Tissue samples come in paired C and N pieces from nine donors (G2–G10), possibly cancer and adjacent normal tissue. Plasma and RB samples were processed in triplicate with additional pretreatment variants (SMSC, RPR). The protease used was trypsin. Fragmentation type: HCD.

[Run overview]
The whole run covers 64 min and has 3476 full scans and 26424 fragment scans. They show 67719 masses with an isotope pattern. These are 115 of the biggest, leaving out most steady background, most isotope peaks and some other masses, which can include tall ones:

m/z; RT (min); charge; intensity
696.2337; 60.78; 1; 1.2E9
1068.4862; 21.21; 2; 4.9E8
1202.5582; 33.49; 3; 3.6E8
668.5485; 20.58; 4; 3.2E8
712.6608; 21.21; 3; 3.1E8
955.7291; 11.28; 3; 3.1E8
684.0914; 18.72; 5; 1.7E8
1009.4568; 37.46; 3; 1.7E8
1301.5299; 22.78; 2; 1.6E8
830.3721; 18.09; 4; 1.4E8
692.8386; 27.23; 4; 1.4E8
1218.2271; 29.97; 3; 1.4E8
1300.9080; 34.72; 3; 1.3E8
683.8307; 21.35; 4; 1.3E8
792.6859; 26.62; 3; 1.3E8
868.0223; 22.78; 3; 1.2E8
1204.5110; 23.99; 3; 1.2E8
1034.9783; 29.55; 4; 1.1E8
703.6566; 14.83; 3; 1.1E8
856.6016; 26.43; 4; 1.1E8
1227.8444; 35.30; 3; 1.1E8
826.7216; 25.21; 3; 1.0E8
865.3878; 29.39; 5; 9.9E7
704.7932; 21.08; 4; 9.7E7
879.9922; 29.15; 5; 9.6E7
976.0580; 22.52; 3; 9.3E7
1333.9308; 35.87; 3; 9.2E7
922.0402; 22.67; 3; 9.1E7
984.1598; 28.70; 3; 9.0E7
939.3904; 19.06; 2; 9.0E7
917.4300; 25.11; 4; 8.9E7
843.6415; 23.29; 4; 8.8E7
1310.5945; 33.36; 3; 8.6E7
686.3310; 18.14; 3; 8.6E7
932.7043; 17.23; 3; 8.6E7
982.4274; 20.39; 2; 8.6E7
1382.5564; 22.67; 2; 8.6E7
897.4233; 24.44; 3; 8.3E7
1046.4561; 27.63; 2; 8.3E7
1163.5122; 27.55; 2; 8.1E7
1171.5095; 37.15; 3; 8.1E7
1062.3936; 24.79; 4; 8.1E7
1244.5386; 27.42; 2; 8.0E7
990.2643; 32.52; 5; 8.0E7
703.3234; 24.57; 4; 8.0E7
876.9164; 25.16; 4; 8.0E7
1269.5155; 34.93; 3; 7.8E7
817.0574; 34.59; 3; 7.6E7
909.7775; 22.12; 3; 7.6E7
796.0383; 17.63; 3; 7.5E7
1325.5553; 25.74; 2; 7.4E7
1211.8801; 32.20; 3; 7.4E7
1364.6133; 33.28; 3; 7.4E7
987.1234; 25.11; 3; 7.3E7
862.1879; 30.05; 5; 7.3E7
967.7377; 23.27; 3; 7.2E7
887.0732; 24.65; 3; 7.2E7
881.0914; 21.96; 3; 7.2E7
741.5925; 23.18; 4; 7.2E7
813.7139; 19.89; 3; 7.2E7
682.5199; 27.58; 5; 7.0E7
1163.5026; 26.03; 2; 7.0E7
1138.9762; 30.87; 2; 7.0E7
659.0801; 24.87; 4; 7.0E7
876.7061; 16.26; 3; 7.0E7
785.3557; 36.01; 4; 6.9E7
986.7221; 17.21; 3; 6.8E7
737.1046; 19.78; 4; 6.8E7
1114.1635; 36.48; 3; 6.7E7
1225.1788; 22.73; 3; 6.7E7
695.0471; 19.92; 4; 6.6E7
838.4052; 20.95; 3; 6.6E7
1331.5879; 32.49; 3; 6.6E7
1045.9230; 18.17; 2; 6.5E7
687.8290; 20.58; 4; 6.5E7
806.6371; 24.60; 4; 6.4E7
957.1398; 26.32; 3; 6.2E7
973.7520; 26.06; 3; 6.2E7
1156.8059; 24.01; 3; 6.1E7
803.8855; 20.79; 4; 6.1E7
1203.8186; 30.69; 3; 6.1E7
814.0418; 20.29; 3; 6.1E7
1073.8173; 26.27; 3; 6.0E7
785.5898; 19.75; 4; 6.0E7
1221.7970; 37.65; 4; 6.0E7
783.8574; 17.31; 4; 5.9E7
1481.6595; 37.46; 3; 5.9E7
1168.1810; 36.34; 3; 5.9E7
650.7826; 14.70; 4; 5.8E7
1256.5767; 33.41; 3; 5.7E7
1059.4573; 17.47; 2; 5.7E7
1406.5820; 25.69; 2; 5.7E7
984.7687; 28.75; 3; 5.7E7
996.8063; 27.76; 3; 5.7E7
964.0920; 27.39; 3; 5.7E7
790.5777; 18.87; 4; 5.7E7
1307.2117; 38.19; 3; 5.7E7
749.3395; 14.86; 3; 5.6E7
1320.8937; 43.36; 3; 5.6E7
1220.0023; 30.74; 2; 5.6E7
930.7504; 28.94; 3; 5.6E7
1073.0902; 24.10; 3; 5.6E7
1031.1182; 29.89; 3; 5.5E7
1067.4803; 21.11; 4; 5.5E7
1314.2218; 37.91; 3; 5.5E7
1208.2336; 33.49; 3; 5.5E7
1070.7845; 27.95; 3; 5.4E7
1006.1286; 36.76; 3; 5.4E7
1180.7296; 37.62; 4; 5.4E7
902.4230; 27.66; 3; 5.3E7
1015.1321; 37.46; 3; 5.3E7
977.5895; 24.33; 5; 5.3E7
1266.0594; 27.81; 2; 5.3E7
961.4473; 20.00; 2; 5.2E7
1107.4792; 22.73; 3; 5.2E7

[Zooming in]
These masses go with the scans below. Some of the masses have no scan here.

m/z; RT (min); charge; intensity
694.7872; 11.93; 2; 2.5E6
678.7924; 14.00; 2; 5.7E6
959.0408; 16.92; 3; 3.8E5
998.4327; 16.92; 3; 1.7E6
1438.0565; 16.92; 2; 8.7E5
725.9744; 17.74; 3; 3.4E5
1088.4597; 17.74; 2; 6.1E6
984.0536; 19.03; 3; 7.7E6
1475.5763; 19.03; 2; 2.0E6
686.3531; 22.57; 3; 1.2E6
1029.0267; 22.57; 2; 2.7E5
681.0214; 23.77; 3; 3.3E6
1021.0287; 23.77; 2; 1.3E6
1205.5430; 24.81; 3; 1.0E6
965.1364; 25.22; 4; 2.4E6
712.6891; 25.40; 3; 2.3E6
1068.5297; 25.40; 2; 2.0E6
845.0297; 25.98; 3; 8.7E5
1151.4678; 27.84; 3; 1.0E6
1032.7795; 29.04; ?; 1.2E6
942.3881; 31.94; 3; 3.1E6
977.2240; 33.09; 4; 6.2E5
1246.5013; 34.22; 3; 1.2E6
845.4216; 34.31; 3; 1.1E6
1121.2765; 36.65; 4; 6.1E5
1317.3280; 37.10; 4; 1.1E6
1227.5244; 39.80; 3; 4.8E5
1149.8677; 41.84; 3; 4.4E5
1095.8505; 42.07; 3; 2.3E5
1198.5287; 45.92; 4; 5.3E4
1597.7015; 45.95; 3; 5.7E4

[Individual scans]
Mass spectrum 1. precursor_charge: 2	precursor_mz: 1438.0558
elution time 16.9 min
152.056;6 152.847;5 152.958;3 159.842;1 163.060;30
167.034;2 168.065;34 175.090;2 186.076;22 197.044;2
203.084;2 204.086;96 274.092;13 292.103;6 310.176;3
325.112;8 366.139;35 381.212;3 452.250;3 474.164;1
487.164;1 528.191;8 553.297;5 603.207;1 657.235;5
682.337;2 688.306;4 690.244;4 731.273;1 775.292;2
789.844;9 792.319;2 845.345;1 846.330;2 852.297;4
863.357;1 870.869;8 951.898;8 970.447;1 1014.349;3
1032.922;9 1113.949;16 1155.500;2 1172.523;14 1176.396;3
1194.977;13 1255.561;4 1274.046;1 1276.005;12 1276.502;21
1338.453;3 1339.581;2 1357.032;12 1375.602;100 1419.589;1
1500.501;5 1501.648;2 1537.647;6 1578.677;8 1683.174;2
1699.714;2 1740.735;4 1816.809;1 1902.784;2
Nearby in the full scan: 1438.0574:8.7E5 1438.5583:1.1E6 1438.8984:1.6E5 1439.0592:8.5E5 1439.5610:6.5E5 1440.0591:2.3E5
Assignment: AMSSNETAAYK plus an N-glycan near 1703 Da; its composition is open
How sure: 0.90
Alternative assignments: n/a
Peak annotations: Y1 (1375.60); HexNAc (204.09); HexHexNAc (366.14); HexNAc-2H2O (168.07); HexNAc-H2O (186.08); Y0 (1172.52); Y5++ (1032.92); Y2++ (789.84); Y4++ (951.90); Y2 (1578.68); Y3++ (870.87); Hex2HexNAc (528.19); y5 (553.30); Y1++ (688.31); Y3 (1740.74); y4 (452.25); y2 (310.18); y3 (381.21); a2 (175.09); b8 (792.32); y6 (682.34); Y4 (1902.78); b2 (203.08); b9-NH3 (846.33); b8-NH3 (775.29); b9-H2O (845.35); b5-NH3 (474.16); y9 (970.45); b9 (863.36); b6-NH3 (603.21)

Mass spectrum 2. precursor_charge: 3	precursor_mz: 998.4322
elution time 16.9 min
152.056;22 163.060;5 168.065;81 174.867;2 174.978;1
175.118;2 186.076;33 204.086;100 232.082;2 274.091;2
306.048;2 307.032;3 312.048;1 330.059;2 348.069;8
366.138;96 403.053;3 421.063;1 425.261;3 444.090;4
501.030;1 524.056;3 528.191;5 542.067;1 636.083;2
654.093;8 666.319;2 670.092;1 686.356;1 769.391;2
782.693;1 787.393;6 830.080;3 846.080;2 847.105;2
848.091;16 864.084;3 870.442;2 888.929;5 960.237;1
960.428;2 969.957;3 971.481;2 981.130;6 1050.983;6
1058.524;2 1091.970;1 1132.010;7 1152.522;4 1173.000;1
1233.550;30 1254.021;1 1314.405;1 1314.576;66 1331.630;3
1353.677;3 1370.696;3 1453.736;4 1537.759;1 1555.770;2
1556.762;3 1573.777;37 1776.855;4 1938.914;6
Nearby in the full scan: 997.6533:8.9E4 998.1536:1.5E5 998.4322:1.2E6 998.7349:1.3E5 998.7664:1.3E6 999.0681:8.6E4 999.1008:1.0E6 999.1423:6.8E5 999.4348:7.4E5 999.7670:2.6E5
Assignment: VVN[+1622.5816]STTGTGEHLR
How sure: 0.90
Alternative assignments: n/a
Peak annotations: HexNAc (204.09); HexHexNAc (366.14); HexNAc-2H2O (168.07); Y1 (1573.78); HexNAc-H2O (186.08); Y5++ (1132.01); Y4++ (1050.98); Y1++ (787.39); Y3 (1938.91); Hex2HexNAc (528.19); Y2++ (888.93); Y2 (1776.86); Y0 (1370.70); Y3++ (969.96); y3 (425.26); y7 (769.39); y1 (175.12); y9 (971.48); y8 (870.44); y10 (1058.52)

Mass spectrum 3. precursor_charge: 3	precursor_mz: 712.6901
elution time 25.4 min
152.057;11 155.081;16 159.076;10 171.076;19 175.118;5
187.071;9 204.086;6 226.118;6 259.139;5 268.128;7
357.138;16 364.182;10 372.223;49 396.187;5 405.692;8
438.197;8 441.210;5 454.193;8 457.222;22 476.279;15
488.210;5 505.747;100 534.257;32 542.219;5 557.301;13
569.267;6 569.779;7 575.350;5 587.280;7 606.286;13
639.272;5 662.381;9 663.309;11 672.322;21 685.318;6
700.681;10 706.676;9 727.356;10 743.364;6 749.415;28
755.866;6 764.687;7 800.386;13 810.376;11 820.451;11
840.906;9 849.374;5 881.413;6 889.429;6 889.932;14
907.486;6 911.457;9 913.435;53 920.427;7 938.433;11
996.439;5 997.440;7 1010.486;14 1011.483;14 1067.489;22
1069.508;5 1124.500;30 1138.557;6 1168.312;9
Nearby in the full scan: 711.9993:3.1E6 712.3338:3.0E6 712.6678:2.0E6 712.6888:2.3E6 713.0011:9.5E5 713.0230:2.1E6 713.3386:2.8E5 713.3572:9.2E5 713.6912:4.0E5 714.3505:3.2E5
Assignment: SGSGAQVGGPISSGSSASSVTVTR
How sure: 0.90
Alternative assignments: n/a
Peak annotations: y7 (749.42); y4 (476.28); y8 (820.45); y6 (662.38); prec-H2O+++ (706.68); b11 (911.46); y12++ (569.78); b7 (587.28); b7-H2O (569.27); y9 (907.49); y12 (1138.56); y5 (575.35); y1 (175.12); y2-NH3 (259.14); b6 (488.21)

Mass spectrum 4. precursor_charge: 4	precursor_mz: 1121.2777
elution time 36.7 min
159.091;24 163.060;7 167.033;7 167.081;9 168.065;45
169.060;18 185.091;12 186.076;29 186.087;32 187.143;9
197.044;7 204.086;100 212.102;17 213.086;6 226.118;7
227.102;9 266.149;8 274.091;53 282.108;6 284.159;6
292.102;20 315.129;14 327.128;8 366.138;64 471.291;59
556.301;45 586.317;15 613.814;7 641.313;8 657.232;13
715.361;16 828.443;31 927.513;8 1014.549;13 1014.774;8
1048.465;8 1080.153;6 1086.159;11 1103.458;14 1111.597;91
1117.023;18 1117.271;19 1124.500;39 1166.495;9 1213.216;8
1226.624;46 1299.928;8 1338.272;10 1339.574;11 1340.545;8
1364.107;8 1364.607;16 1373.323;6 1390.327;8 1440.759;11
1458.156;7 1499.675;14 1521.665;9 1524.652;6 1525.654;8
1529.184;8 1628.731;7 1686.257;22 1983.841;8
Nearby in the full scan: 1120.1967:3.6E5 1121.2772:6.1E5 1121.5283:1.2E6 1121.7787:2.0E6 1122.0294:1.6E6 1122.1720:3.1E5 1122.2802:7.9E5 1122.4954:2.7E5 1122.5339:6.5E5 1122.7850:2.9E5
Assignment: GQEPNDTNQYLKPPSRPSPDSSESDWETLDPSVLEDPNLK
How sure: 0.90
Alternative assignments: n/a
Peak annotations: y10 (1111.60); y4 (471.29); y11 (1226.62); y10++ (556.30); b30+++ (1124.50); b2 (186.09); y7 (828.44); immonium W (159.09); b30++ (1686.26); prec-NH3++++ isotope (1117.27); prec-NH3++++ (1117.02); b2-NH3 (169.06); int PN (212.10); b25++ isotope (1364.61); y6 (715.36); y5 (586.32); b3 (315.13); y9 (1014.55); int PS (185.09); y13 (1440.76); b29+++ (1086.16); int EP (227.10); b27++ (1521.67); int PS-H2O (167.08); y8 (927.51); int PND (327.13); b25++ (1364.11); int PSVLED (641.31); b27+++ (1014.77); int PSV-H2O (266.15); b28+++ (1048.47); y11++ (613.81); b29++ (1628.73); int PD (213.09); int PSV (284.16)

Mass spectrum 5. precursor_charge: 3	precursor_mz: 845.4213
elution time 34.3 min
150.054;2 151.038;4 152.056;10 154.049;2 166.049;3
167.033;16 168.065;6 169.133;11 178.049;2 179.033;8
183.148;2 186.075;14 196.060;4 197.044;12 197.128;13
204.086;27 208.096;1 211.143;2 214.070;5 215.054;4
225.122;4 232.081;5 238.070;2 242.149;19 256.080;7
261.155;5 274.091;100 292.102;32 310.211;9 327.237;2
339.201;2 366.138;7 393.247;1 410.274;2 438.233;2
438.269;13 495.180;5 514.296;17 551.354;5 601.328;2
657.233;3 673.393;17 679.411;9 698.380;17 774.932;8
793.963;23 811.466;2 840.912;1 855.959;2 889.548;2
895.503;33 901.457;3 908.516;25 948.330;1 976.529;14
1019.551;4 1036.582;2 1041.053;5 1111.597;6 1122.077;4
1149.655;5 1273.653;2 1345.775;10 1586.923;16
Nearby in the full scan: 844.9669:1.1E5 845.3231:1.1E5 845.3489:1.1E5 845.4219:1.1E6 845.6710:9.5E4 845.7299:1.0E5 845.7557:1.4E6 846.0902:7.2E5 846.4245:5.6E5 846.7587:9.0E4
Assignment: LQPVLQPLPS[+947.3230]PGVGGK
How sure: 0.90
Alternative assignments: n/a
Peak annotations: NeuAc-H2O (274.09); Y1++ (895.50); NeuAc (292.10); HexNAc (204.09); y10 (908.52); Y0++ (793.96); b2 (242.15); y8 (698.38); y6 (514.30); y14++ (673.39); Y0 (1586.92); HexNAc-H2O (186.08); b4 (438.27); int PV (197.13); int PV-CO (169.13); y14 (1345.78); b6 (679.41); int PVL (310.21); HexHexNAc (366.14); HexNAc-2H2O (168.07); y3 (261.16); b5 (551.35); y12 (1149.66); y11-NH3 (1019.55); b2-NH3 (225.12); HexHexNAcNeuAc (657.23); y11 (1036.58); b8 (889.55); b3 (339.20); y9 (811.47); a4 (410.27); y7 (601.33); int PL (211.14); int PSPGV (438.23); int PL-CO (183.15)

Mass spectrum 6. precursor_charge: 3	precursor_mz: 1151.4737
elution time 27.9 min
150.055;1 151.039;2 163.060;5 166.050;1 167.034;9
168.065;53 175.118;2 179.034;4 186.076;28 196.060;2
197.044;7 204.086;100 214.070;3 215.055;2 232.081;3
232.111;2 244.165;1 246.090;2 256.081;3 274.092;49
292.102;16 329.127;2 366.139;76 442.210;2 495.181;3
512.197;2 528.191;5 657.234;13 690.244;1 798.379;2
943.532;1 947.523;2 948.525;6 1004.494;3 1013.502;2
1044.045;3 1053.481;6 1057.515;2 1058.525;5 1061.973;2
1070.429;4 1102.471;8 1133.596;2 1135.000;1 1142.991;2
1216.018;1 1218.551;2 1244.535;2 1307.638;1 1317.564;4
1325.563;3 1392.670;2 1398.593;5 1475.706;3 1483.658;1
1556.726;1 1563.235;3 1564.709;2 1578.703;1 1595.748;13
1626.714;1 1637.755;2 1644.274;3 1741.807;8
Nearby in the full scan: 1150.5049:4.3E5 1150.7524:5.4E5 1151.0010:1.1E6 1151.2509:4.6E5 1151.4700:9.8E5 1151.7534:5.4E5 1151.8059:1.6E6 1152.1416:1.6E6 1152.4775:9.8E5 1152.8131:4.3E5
Assignment: unidentified

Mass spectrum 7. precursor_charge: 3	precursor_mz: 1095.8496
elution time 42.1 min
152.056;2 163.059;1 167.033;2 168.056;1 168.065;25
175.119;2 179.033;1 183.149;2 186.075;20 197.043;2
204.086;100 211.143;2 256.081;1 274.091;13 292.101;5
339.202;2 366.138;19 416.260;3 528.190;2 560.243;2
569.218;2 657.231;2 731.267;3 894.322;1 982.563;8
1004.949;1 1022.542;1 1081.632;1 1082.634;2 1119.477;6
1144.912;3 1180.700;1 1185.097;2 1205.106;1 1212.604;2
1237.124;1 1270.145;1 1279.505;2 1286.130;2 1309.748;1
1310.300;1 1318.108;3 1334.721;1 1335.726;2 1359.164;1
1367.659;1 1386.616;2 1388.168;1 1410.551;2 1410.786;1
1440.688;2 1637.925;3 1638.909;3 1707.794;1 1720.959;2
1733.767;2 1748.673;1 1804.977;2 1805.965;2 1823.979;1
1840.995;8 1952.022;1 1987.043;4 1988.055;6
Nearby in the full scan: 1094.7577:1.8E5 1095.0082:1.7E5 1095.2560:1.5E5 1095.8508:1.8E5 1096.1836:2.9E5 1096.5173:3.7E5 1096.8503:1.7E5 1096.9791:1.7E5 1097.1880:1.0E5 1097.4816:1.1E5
Assignment: NLTEVVPQLLDQLR plus an N-glycan near 1648 Da; its composition is open
How sure: 0.90
Alternative assignments: n/a
Peak annotations: HexNAc (204.09); HexNAc-2H2O (168.07); HexNAc-H2O (186.08); HexHexNAc (366.14); y8 (982.56); Y1 (1841.00); Y1+Fuc isotope (1988.06); Y1+Fuc (1987.04); y3 (416.26); Y0 (1637.93); y1 (175.12); int PQL (339.20); Hex2HexNAc (528.19); y9 isotope (1082.63); Y2++ (1022.54); y9 (1081.63); y12 (1410.79); y10 (1180.70); y11 (1309.75)

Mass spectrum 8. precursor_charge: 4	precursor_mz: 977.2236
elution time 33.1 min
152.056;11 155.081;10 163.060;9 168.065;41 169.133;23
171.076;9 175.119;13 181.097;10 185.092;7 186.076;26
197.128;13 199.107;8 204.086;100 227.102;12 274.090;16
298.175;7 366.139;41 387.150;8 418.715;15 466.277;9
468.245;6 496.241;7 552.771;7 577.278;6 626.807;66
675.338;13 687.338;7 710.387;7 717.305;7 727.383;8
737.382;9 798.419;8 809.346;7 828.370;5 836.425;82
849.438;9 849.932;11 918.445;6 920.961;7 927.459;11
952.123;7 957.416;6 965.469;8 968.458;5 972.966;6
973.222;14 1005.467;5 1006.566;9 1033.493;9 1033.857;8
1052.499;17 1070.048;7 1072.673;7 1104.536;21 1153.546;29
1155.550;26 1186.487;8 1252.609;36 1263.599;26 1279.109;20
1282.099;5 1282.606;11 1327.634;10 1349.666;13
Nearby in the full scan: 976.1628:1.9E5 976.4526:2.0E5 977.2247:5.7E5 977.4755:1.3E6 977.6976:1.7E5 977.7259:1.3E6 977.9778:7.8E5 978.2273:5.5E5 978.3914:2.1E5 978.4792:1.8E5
Assignment: SSVKT[+79.9663]PEPVVPTAPELQPSTSTDQPVTSEPTYQATR
How sure: 0.35
Alternative assignments: S[+79.9663]SVKTPEPVVPTAPELQPSTSTDQPVTSEPTYQATR (0.30); SS[+79.9663]VKTPEPVVPTAPELQPSTSTDQPVTSEPTYQATR (0.20)
The fragments leave the site open.
Peak annotations, taking the likeliest candidate: y7 (836.43); y11++ (626.81); y11 (1252.61); y10 (1153.55); int PV-CO (169.13); b10 (1104.54); b24++ (1279.11); y9 (1052.50); y7++ (418.72); prec-NH3++++ isotope (973.22); y12++ (675.34); y1 (175.12); y12 (1349.67); int PV (197.13); int PE (227.10); int PT-H2O (181.10); b25++ (1327.63); b10-H3PO4 (1006.57); y19++ (1033.49); y8 (965.47); int PT (199.11); int PS (185.09); int VPT (298.18); b7 (809.35); int PTAPE (496.24); b17++ (920.96); b10++ (552.77); b13++ (687.34); int PELQ (468.25); prec-NH3++++ (972.97); y10++ (577.28); b9 (1005.47)

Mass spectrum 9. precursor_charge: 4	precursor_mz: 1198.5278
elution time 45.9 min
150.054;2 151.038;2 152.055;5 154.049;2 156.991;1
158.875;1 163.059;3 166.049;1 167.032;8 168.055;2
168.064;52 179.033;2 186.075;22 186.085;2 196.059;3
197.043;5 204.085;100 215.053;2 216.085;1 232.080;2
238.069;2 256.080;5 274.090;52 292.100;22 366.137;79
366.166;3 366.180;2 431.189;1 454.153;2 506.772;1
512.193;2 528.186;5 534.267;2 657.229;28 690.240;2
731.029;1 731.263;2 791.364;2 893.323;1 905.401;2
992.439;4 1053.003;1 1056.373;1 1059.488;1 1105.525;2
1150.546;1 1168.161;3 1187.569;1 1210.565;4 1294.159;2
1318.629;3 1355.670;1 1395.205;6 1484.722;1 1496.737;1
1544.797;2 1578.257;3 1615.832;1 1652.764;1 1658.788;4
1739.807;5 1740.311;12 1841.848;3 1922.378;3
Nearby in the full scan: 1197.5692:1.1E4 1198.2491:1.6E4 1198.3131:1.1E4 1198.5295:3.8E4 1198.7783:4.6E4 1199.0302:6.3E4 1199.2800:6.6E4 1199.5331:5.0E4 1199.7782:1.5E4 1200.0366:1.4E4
Assignment: GTGNDTVLNVALLNVISNQEC[+57.0215]NIK, glycosylated (about 2205 Da of glycan, composition uncertain)
How sure: 0.90
Alternative assignments: n/a
Peak annotations: HexNAc (204.09); HexHexNAc (366.14); NeuAc-H2O (274.09); HexNAc-2H2O (168.06); HexHexNAcNeuAc (657.23); HexNAc-H2O (186.08); NeuAc (292.10); Y5++ isotope (1740.31); Hex2HexNAc (528.19); Y5++ (1739.81); Y4++ (1658.79); y8 (992.44); y11 (1318.63); y9 (1105.53); y7 (905.40); y6 (791.36); y4 (534.27); y13 (1544.80); Y2++ (1496.74); y14 (1615.83); y10-NH3 (1187.57)

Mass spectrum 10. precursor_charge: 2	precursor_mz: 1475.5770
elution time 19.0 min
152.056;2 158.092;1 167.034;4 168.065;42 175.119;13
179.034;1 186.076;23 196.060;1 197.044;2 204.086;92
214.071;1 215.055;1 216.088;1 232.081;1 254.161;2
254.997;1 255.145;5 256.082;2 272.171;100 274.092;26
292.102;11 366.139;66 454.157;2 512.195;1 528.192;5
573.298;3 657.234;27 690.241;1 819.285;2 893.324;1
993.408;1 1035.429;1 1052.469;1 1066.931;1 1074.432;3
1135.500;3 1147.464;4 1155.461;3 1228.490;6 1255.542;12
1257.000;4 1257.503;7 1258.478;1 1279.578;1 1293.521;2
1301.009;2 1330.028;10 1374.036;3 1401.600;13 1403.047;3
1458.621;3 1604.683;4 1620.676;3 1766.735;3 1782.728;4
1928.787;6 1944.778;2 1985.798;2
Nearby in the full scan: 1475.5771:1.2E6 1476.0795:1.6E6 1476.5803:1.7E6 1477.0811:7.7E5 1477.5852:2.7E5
Assignment: SYN[+1897.6821]DSVDPR
How sure: 0.90
Alternative assignments: n/a
Peak annotations: y2 (272.17); HexNAc (204.09); HexHexNAc (366.14); HexNAc-2H2O (168.07); HexHexNAcNeuAc (657.23); NeuAc-H2O (274.09); HexNAc-H2O (186.08); y1 (175.12); Y1+Fuc (1401.60); Y1 (1255.54); NeuAc (292.10); Hex2HexNAc (528.19); y2-NH3 (255.15); Y4 (1782.73); Y2+Fuc (1604.68); Y2 (1458.62); y5 (573.30); Y3 (1620.68); Y5 (1944.78); y2-H2O (254.16); y1-NH3 (158.09); Y0 (1052.47); HexHexNAcFuc (512.20)

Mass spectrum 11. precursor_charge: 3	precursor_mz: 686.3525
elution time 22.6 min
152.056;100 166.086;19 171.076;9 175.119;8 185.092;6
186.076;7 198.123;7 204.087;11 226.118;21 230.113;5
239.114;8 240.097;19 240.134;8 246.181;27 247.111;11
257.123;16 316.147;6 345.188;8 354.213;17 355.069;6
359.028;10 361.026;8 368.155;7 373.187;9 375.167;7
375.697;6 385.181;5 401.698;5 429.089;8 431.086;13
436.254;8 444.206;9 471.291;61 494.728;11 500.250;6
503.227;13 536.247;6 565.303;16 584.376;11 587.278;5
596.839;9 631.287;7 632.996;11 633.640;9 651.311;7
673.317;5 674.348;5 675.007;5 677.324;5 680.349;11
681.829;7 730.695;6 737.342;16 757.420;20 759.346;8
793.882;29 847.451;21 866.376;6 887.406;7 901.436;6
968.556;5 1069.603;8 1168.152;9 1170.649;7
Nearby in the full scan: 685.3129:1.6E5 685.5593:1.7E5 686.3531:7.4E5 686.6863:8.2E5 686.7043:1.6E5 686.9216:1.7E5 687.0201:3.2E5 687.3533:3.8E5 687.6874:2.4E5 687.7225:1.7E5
Assignment: VM[+15.9949]QQQQQTTQQQLPQKV
How sure: 0.99
Alternative assignments: n/a
Peak annotations: y4 (471.29); y2 (246.18); int PQK (354.21); b4 (503.23); b2 (247.11); prec-H2O+++ (680.35); y5 (584.38); y9 (1069.60); b6 (759.35); y10 (1170.65); b5 (631.29); b3 (375.17); b7 (887.41); y8 (968.56); int QQQ (385.18)

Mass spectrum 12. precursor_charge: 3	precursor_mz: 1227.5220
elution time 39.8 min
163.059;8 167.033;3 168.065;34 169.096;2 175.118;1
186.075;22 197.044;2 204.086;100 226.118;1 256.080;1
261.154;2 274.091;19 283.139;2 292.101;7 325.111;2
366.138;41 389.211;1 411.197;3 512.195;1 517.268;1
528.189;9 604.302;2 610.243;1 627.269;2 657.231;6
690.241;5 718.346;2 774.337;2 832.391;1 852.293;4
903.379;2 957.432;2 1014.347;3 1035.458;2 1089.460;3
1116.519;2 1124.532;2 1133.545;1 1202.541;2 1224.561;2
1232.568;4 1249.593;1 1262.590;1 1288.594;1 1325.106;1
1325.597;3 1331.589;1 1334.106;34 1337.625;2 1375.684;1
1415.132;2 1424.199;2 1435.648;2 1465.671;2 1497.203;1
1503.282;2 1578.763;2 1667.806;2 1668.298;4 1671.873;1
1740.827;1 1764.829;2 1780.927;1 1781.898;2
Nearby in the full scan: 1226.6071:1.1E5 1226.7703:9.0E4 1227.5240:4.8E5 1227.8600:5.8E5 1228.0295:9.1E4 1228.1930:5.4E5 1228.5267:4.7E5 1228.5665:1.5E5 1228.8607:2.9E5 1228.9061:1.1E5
Assignment: TDPANQFEWLESTLNNSQQNK plus an N-glycan near 1216 Da; its composition is open
How sure: 0.90
Alternative assignments: n/a
Peak annotations: HexNAc (204.09); HexHexNAc (366.14); HexNAc-2H2O (168.07); Y1++ (1334.11); HexNAc-H2O (186.08); Hex2HexNAc (528.19); Y0++ (1232.57); int PANQ (411.20); b9 (1089.46); y6 (718.35); y5 (604.30); int PAN (283.14); Y2++ (1435.65); b8 (903.38); y10-NH3 (1116.52); y19++ (1124.53); y2 (261.15); b7 (774.34); b6 (627.27); b10 (1202.54); int PA (169.10); Y2+++ (957.43); b11 (1331.59); y10 (1133.55); y3 (389.21); b6-NH3 (610.24); y7 (832.39); y12 (1375.68); y11 (1262.59); y4 (517.27)

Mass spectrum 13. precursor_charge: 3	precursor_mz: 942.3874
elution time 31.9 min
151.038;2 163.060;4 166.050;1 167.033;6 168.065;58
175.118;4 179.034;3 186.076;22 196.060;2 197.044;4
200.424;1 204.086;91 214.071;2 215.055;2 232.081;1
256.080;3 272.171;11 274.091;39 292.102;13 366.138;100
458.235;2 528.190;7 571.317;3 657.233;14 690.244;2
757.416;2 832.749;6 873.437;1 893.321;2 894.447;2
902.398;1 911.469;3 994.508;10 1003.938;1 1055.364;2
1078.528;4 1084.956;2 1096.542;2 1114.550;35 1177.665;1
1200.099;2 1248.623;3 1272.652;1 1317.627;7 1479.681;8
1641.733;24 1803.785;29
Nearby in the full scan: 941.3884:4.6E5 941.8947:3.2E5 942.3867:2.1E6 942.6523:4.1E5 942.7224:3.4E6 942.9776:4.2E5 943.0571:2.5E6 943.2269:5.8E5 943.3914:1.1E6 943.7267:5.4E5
Assignment: no confident match

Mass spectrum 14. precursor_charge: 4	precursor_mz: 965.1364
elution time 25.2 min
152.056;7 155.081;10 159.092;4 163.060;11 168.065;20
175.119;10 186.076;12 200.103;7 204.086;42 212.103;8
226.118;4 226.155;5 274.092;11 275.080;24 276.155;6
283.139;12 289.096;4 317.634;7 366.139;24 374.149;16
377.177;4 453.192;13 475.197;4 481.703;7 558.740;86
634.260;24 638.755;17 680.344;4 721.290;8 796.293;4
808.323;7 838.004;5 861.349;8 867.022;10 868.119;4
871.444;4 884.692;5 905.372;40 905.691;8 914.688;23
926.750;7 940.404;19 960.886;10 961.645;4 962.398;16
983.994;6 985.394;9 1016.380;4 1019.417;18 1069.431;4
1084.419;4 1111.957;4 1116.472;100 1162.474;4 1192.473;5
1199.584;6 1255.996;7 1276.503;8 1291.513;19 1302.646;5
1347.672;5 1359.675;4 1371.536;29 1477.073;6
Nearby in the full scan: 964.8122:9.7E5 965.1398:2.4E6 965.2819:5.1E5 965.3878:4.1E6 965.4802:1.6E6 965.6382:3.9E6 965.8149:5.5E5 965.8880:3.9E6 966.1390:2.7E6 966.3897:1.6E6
Assignment: NC[+57.0215]VTTTWKPSC[+57.0215]C[+57.0215]PGHYGSEC[+57.0215]QAC[+57.0215]PGGPSSPC[+57.0215]SDR
How sure: 0.90
Alternative assignments: n/a
Peak annotations: y11 (1116.47); y11++ (558.74); y8 (905.37); b23++ (1371.54); b2 (275.08); y5 (634.26); b23+++ (914.69); b22++ (1291.51); y10 (1019.42); y12++ (638.76); b3 (374.15); y9 (962.40); y8++ (453.19); y1 (175.12); int PG (155.08); prec-NH3++++ (960.89); int PGG (212.10); b22+++ (861.35); y6 (721.29); y12 (1276.50); y9++ (481.70); y7 (808.32); y5++ (317.63); b21++ (1256.00); int QA (200.10); b26++ (1477.07); int KP (226.16); immonium W (159.09); y3 (377.18); int C[+57.0215]Q (289.10); b4 (475.20); b19++ (1111.96)

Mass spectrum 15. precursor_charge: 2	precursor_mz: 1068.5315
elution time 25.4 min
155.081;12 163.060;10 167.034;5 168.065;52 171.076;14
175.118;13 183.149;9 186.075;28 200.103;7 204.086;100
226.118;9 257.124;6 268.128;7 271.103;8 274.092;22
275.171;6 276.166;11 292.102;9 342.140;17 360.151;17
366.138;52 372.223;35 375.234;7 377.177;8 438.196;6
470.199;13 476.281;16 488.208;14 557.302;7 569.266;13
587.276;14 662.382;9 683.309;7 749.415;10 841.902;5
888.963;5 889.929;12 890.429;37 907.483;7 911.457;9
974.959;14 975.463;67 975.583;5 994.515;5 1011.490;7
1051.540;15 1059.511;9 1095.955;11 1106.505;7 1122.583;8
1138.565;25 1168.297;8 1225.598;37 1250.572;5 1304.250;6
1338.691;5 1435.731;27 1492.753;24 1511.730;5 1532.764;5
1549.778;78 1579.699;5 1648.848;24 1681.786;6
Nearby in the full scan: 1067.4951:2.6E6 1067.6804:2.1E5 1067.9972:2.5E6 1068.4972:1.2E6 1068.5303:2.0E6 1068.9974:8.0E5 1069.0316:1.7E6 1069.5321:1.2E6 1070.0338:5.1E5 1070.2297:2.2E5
The same neutral mass as scan 3, in a different charge state and at about the same time. Shared peaks include scan 3's b7, b11, y1, y4, y6, y7, y9 and y12.
Assignment: SGSGAQVGGPISSGSSASSVTVTR
How sure: 0.99
Alternative assignments: n/a
Peak annotations: y17 (1549.78); y13 (1225.60); y15 (1435.73); y12 (1138.57); y16 (1492.75); y18 (1648.85); b5 (360.15); b5-H2O (342.14); y4 (476.28); y11 (1051.54); b6 (488.21); b7 (587.28); y1 (175.12); b6-H2O (470.20); b7-H2O (569.27); int GP (155.08); y2 (276.17); y7 (749.42); b11 (911.46); y6 (662.38); b4-H2O (271.10); int AQ (200.10); y3 (375.23); y9 (907.48); b9-H2O (683.31); int GAQ (257.12); y14 (1338.69); y19++ (888.96); y17-NH3 (1532.76); y10 (994.52)

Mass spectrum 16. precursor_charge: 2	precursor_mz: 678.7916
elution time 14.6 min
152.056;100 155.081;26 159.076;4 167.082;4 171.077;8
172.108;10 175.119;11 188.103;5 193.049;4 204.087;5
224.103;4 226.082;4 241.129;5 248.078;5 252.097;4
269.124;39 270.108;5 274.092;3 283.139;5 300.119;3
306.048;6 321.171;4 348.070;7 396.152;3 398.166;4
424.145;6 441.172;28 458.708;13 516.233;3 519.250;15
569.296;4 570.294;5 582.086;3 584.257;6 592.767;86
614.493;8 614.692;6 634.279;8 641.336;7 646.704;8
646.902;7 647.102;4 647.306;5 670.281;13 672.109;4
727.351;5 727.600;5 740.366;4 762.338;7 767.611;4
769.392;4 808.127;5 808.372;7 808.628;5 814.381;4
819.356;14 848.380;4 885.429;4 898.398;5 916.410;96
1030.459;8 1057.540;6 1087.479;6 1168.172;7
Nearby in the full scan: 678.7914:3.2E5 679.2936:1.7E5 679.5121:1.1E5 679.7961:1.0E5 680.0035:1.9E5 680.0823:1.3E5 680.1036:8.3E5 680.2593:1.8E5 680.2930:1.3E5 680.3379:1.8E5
Assignment: GDPGNPGQDSQER
How sure: 0.99
Alternative assignments: n/a
Peak annotations: y8 (916.41); y11++ (592.77); int PGN (269.12); b5 (441.17); int PG (155.08); y4 (519.25); y7 (819.36); y8++ (458.71); prec-NH3++ (670.28); y1 (175.12); y5 (634.28); y9 (1030.46); y6 (762.34); y11-NH3++ (584.26); y10 (1087.48); b5-NH3 (424.15); int PGQ (283.14); y8-H2O (898.40); b3 (270.11); int PGQD (398.17); b3-H2O (252.10)

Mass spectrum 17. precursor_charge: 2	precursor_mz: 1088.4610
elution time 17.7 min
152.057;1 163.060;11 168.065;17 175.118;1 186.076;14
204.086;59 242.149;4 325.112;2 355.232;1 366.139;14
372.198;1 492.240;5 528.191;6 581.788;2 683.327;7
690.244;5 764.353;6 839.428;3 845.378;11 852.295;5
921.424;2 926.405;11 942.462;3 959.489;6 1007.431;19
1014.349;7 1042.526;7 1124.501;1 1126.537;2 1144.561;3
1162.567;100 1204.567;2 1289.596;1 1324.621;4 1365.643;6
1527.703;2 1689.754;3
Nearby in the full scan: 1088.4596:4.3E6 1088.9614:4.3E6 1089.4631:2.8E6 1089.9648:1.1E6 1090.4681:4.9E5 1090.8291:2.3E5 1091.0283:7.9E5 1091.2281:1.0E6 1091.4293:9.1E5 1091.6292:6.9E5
Assignment: LQLSNDN[+1216.4229]R
How sure: 0.90
Alternative assignments: n/a
Peak annotations: Y1 (1162.57); HexNAc (204.09); HexNAc-2H2O (168.07); HexHexNAc (366.14); HexNAc-H2O (186.08); Y5++ (926.41); Y4++ (845.38); Y2++ (683.33); Hex2HexNAc (528.19); Y2 (1365.64); Y0 (959.49); Y3++ (764.35); b2 (242.15); Y4 (1689.75); Y1++ (581.79); Y3 (1527.70); y1 (175.12); b3 (355.23)

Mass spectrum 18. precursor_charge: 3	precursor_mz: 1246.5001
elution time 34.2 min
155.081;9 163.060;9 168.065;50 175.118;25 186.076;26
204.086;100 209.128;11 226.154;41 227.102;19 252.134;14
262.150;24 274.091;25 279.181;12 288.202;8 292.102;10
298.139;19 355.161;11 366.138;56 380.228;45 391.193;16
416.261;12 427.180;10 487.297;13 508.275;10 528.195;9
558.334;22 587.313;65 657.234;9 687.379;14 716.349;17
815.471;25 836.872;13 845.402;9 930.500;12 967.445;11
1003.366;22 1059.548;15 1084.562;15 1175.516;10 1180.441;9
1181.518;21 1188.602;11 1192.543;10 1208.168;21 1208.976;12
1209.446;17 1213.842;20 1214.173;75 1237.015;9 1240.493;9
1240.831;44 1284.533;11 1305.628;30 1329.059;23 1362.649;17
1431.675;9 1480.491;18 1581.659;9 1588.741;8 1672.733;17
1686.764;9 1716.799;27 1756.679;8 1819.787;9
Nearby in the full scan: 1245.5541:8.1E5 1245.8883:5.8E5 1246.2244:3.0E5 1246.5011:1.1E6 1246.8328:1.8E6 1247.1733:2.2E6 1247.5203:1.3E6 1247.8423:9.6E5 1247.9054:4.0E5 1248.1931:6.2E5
Assignment: no peptide assigned

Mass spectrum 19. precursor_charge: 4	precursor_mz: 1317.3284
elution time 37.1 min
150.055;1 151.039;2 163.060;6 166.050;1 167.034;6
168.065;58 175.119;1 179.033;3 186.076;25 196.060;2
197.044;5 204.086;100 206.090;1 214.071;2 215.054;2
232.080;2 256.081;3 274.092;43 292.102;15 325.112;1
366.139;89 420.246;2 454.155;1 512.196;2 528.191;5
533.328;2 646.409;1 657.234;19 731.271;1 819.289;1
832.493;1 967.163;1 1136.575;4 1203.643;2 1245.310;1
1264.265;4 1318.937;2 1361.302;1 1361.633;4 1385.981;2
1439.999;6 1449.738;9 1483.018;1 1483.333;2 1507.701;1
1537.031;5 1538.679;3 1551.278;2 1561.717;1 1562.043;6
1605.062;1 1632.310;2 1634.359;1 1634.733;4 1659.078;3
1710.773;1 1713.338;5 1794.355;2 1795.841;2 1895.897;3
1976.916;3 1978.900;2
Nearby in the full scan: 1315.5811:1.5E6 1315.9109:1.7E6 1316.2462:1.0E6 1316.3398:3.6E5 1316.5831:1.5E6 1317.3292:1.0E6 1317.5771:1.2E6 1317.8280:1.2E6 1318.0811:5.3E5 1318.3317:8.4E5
Assignment: M[+15.9949]VSHHNLTTGATLINEQWLLTTAK, glycosylated (about 2571 Da of glycan, composition uncertain)
How sure: 0.90
Alternative assignments: n/a
Peak annotations: HexNAc (204.09); HexHexNAc (366.14); HexNAc-2H2O (168.07); NeuAc-H2O (274.09); HexNAc-H2O (186.08); HexHexNAcNeuAc (657.23); NeuAc (292.10); Y1++ (1449.74); Hex2HexNAc (528.19); Y4++ (1713.34); Y3++ (1632.31); y4 (420.25); Y2++ (1551.28); y10 (1203.64); Y5++ (1794.36); HexHexNAcFuc (512.20); y5 (533.33); y6 (646.41); y7 (832.49)

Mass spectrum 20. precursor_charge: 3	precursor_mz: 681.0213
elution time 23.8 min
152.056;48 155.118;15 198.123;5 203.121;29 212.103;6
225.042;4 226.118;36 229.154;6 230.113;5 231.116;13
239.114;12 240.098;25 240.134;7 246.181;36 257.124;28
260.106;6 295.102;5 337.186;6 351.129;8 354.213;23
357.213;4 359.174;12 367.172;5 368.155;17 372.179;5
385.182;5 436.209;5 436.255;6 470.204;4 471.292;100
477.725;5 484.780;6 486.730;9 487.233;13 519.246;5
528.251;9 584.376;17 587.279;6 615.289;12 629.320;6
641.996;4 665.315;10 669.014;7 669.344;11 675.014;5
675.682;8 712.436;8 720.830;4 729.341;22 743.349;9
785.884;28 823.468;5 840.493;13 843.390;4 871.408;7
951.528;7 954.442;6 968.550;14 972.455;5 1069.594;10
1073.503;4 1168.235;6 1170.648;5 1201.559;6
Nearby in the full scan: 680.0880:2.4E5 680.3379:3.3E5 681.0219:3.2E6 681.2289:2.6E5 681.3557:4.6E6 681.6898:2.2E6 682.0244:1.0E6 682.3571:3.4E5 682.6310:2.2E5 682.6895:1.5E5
Relative to scan 11, the neutral mass is about 15.99 Da lighter. Recurring here: scan 11's y2, y4, y5, y8, y9 and y10. Shifted by that mass: that scan's b2 to 231.12, b3 to 359.17, b4 to 487.23, b5 to 615.29, b6 to 743.35.
Assignment: VMQQQQQTTQQQLPQKV
How sure: 0.99
Alternative assignments: n/a
Peak annotations: y4 (471.29); y2 (246.18); int PQ (226.12); a2 (203.12); int QQ (257.12); int PQK (354.21); y5 (584.38); y8 (968.55); b2 (231.12); b4 (487.23); y7 (840.49); b3 (359.17); b5 (615.29); y9 (1069.59); b6 (743.35); y6 (712.44); b7 (871.41); y8-NH3 (951.53); int MQ (260.11); b10 (1201.56); int QT-H2O (212.10); y8++ (484.78); b8-H2O (954.44); y2-NH3 (229.15); y7-NH3 (823.47); b8 (972.46); prec-H2O+++ (675.01); int PQ-CO (198.12); y10 (1170.65); int QT (230.11); int QQQ (385.18); b4-NH3 (470.20); y3-NH3 (357.21); b9 (1073.50)

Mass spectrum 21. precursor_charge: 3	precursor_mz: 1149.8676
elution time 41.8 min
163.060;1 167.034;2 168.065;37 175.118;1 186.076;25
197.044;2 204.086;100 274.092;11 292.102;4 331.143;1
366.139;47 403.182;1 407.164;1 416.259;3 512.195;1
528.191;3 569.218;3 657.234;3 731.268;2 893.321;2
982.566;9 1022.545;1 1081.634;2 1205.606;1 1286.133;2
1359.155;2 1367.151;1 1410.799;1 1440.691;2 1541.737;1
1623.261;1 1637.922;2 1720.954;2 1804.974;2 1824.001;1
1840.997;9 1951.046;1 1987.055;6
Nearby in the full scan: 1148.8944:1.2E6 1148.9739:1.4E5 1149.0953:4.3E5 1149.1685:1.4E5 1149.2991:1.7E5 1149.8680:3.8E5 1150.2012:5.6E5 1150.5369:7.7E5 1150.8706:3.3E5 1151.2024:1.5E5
Assignment: NLTEVVPQLLDQLR plus an N-glycan near 1810 Da; its composition is open
How sure: 0.90
Alternative assignments: n/a
Peak annotations: HexNAc (204.09); HexHexNAc (366.14); HexNAc-2H2O (168.07); HexNAc-H2O (186.08); Y1 (1841.00); y8 (982.57); Y1+Fuc (1987.06); Hex2HexNAc (528.19); y3 (416.26); Y0 (1637.92); y9 (1081.63); y1 (175.12); HexHexNAcFuc (512.20); y12 (1410.80); Y2++ (1022.55)

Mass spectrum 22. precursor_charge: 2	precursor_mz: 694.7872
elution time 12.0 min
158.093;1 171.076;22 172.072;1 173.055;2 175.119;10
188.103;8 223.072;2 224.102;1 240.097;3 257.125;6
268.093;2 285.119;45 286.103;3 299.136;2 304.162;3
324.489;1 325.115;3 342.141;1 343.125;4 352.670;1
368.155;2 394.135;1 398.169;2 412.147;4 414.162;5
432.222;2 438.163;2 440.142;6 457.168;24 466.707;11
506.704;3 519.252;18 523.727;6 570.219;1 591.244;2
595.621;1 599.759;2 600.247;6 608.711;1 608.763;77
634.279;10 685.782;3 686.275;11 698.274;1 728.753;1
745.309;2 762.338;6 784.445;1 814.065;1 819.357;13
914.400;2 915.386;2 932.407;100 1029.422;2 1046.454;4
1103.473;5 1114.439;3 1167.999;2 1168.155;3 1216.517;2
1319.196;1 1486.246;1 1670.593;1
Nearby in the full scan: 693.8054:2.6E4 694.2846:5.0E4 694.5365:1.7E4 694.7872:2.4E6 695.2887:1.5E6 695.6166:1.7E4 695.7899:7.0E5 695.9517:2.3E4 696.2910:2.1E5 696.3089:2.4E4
Against scan 16, this peptide measures about 31.99 Da heavier. The peaks in common include scan 16's y1, y4, y5, y6 and y7. Shifted by that mass, divided by the ion's charge: that scan's y11++ to 608.76.
Assignment: GDP[+15.9949]GNP[+15.9949]GQDSQER
How sure: 0.90
Alternative assignments: n/a
Peak annotations: y8 (932.41); y11++ (608.76); int P[+15.9949]GN (285.12); b5 (457.17); int P[+15.9949]G (171.08); y4 (519.25); y7 (819.36); y8++ (466.71); prec-NH3++ (686.28); y5 (634.28); y1 (175.12); y9++ (523.73); y6 (762.34); y11-NH3++ (600.25); b5-NH3 (440.14); y10 (1103.47); int P[+15.9949]GQD (414.16); y9 (1046.45); b4 (343.13); b3 (286.10); b4-H2O (325.12); prec-H2O++ (685.78); y2 (304.16); b3-H2O (268.09); y11 (1216.52); b2 (173.06); y3 (432.22); int P[+15.9949]GQ (299.14); y9-NH3 (1029.42); int P[+15.9949]GNP[+15.9949] (398.17); y8-H2O (914.40); y11-H2O++ (599.76); y6-NH3 (745.31); y8-NH3 (915.39); y1-NH3 (158.09); b6 (570.22); int GN (172.07); int GNP[+15.9949]G (342.14)

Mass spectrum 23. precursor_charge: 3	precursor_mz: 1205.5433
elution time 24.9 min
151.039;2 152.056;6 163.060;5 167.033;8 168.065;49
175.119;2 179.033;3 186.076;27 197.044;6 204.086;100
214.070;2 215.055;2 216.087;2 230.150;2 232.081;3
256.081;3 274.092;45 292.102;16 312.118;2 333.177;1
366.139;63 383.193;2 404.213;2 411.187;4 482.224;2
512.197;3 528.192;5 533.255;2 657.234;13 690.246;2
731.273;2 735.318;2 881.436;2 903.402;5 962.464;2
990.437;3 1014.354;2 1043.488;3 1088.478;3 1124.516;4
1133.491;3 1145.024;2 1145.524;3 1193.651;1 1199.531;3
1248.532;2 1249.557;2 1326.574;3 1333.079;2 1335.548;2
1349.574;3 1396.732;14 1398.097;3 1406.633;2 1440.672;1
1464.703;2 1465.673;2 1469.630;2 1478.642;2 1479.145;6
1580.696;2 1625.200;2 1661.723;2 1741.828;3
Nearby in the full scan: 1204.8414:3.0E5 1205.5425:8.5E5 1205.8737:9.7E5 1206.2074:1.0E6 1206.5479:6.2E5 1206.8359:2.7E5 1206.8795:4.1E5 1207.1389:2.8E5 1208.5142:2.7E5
Assignment: [-17.0265]-QAEVANQETKEDLPAENGETKTEESPASDEAGEK
How sure: 0.90
Alternative assignments: n/a
Peak annotations: y9 (903.40); b4 (411.19); b21-H2O++ (1124.52); y22++ isotope (1145.52); b12 (1326.57); y21++ (1088.48); y10 (990.44); prec-H2O+++ (1199.53); y13 (1349.57); a4 (383.19); b3 (312.12); b5 (482.22); y5 (533.26); y7 (735.32); y4 (404.21); y12 (1248.53); y22++ (1145.02); b32-NH3++ (1661.72); b27++ (1440.67); y3 (333.18)

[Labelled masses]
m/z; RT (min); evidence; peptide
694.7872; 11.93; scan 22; GDP[+15.9949]GNP[+15.9949]GQDSQER
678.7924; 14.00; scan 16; GDPGNPGQDSQER
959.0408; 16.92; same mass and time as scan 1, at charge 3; AMSSNETAAYK with an N-glycan of about 1703 Da, composition not settled
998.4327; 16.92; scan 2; VVN[+1622.5816]STTGTGEHLR
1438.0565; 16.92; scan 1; AMSSNETAAYK with an N-glycan of about 1703 Da, composition not settled
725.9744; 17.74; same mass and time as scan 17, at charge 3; LQLSNDN[+1216.4229]R
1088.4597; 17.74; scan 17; LQLSNDN[+1216.4229]R
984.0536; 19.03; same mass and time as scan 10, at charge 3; SYN[+1897.6821]DSVDPR
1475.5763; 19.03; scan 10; SYN[+1897.6821]DSVDPR
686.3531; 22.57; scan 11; VM[+15.9949]QQQQQTTQQQLPQKV
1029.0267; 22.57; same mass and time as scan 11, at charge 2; VM[+15.9949]QQQQQTTQQQLPQKV
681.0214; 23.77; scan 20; VMQQQQQTTQQQLPQKV
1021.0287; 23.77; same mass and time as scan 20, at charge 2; VMQQQQQTTQQQLPQKV
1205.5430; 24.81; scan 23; [-17.0265]-QAEVANQETKEDLPAENGETKTEESPASDEAGEK
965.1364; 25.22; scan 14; NC[+57.0215]VTTTWKPSC[+57.0215]C[+57.0215]PGHYGSEC[+57.0215]QAC[+57.0215]PGGPSSPC[+57.0215]SDR
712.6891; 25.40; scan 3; SGSGAQVGGPISSGSSASSVTVTR
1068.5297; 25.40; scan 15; SGSGAQVGGPISSGSSASSVTVTR
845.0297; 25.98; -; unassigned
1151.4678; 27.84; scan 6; unassigned
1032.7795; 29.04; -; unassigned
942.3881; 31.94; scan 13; unassigned
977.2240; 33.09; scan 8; SSVKT[+79.9663]PEPVVPTAPELQPSTSTDQPVTSEPTYQATR (site uncertain)
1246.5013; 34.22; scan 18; unassigned
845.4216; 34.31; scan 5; LQPVLQPLPS[+947.3230]PGVGGK
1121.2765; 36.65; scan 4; GQEPNDTNQYLKPPSRPSPDSSESDWETLDPSVLEDPNLK
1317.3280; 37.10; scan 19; M[+15.9949]VSHHNLTTGATLINEQWLLTTAK with an N-glycan of about 2571 Da, composition not settled
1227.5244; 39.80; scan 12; TDPANQFEWLESTLNNSQQNK plus an N-glycan near 1216 Da; its composition is open
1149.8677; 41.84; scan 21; NLTEVVPQLLDQLR plus an N-glycan near 1810 Da; its composition is open
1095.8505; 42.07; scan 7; NLTEVVPQLLDQLR with an N-glycan of about 1648 Da, composition not settled
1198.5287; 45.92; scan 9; GTGNDTVLNVALLNVISNQEC[+57.0215]NIK with an N-glycan of about 2205 Da, composition not settled
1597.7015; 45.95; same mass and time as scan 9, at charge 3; GTGNDTVLNVALLNVISNQEC[+57.0215]NIK, glycosylated (about 2205 Da of glycan, composition uncertain)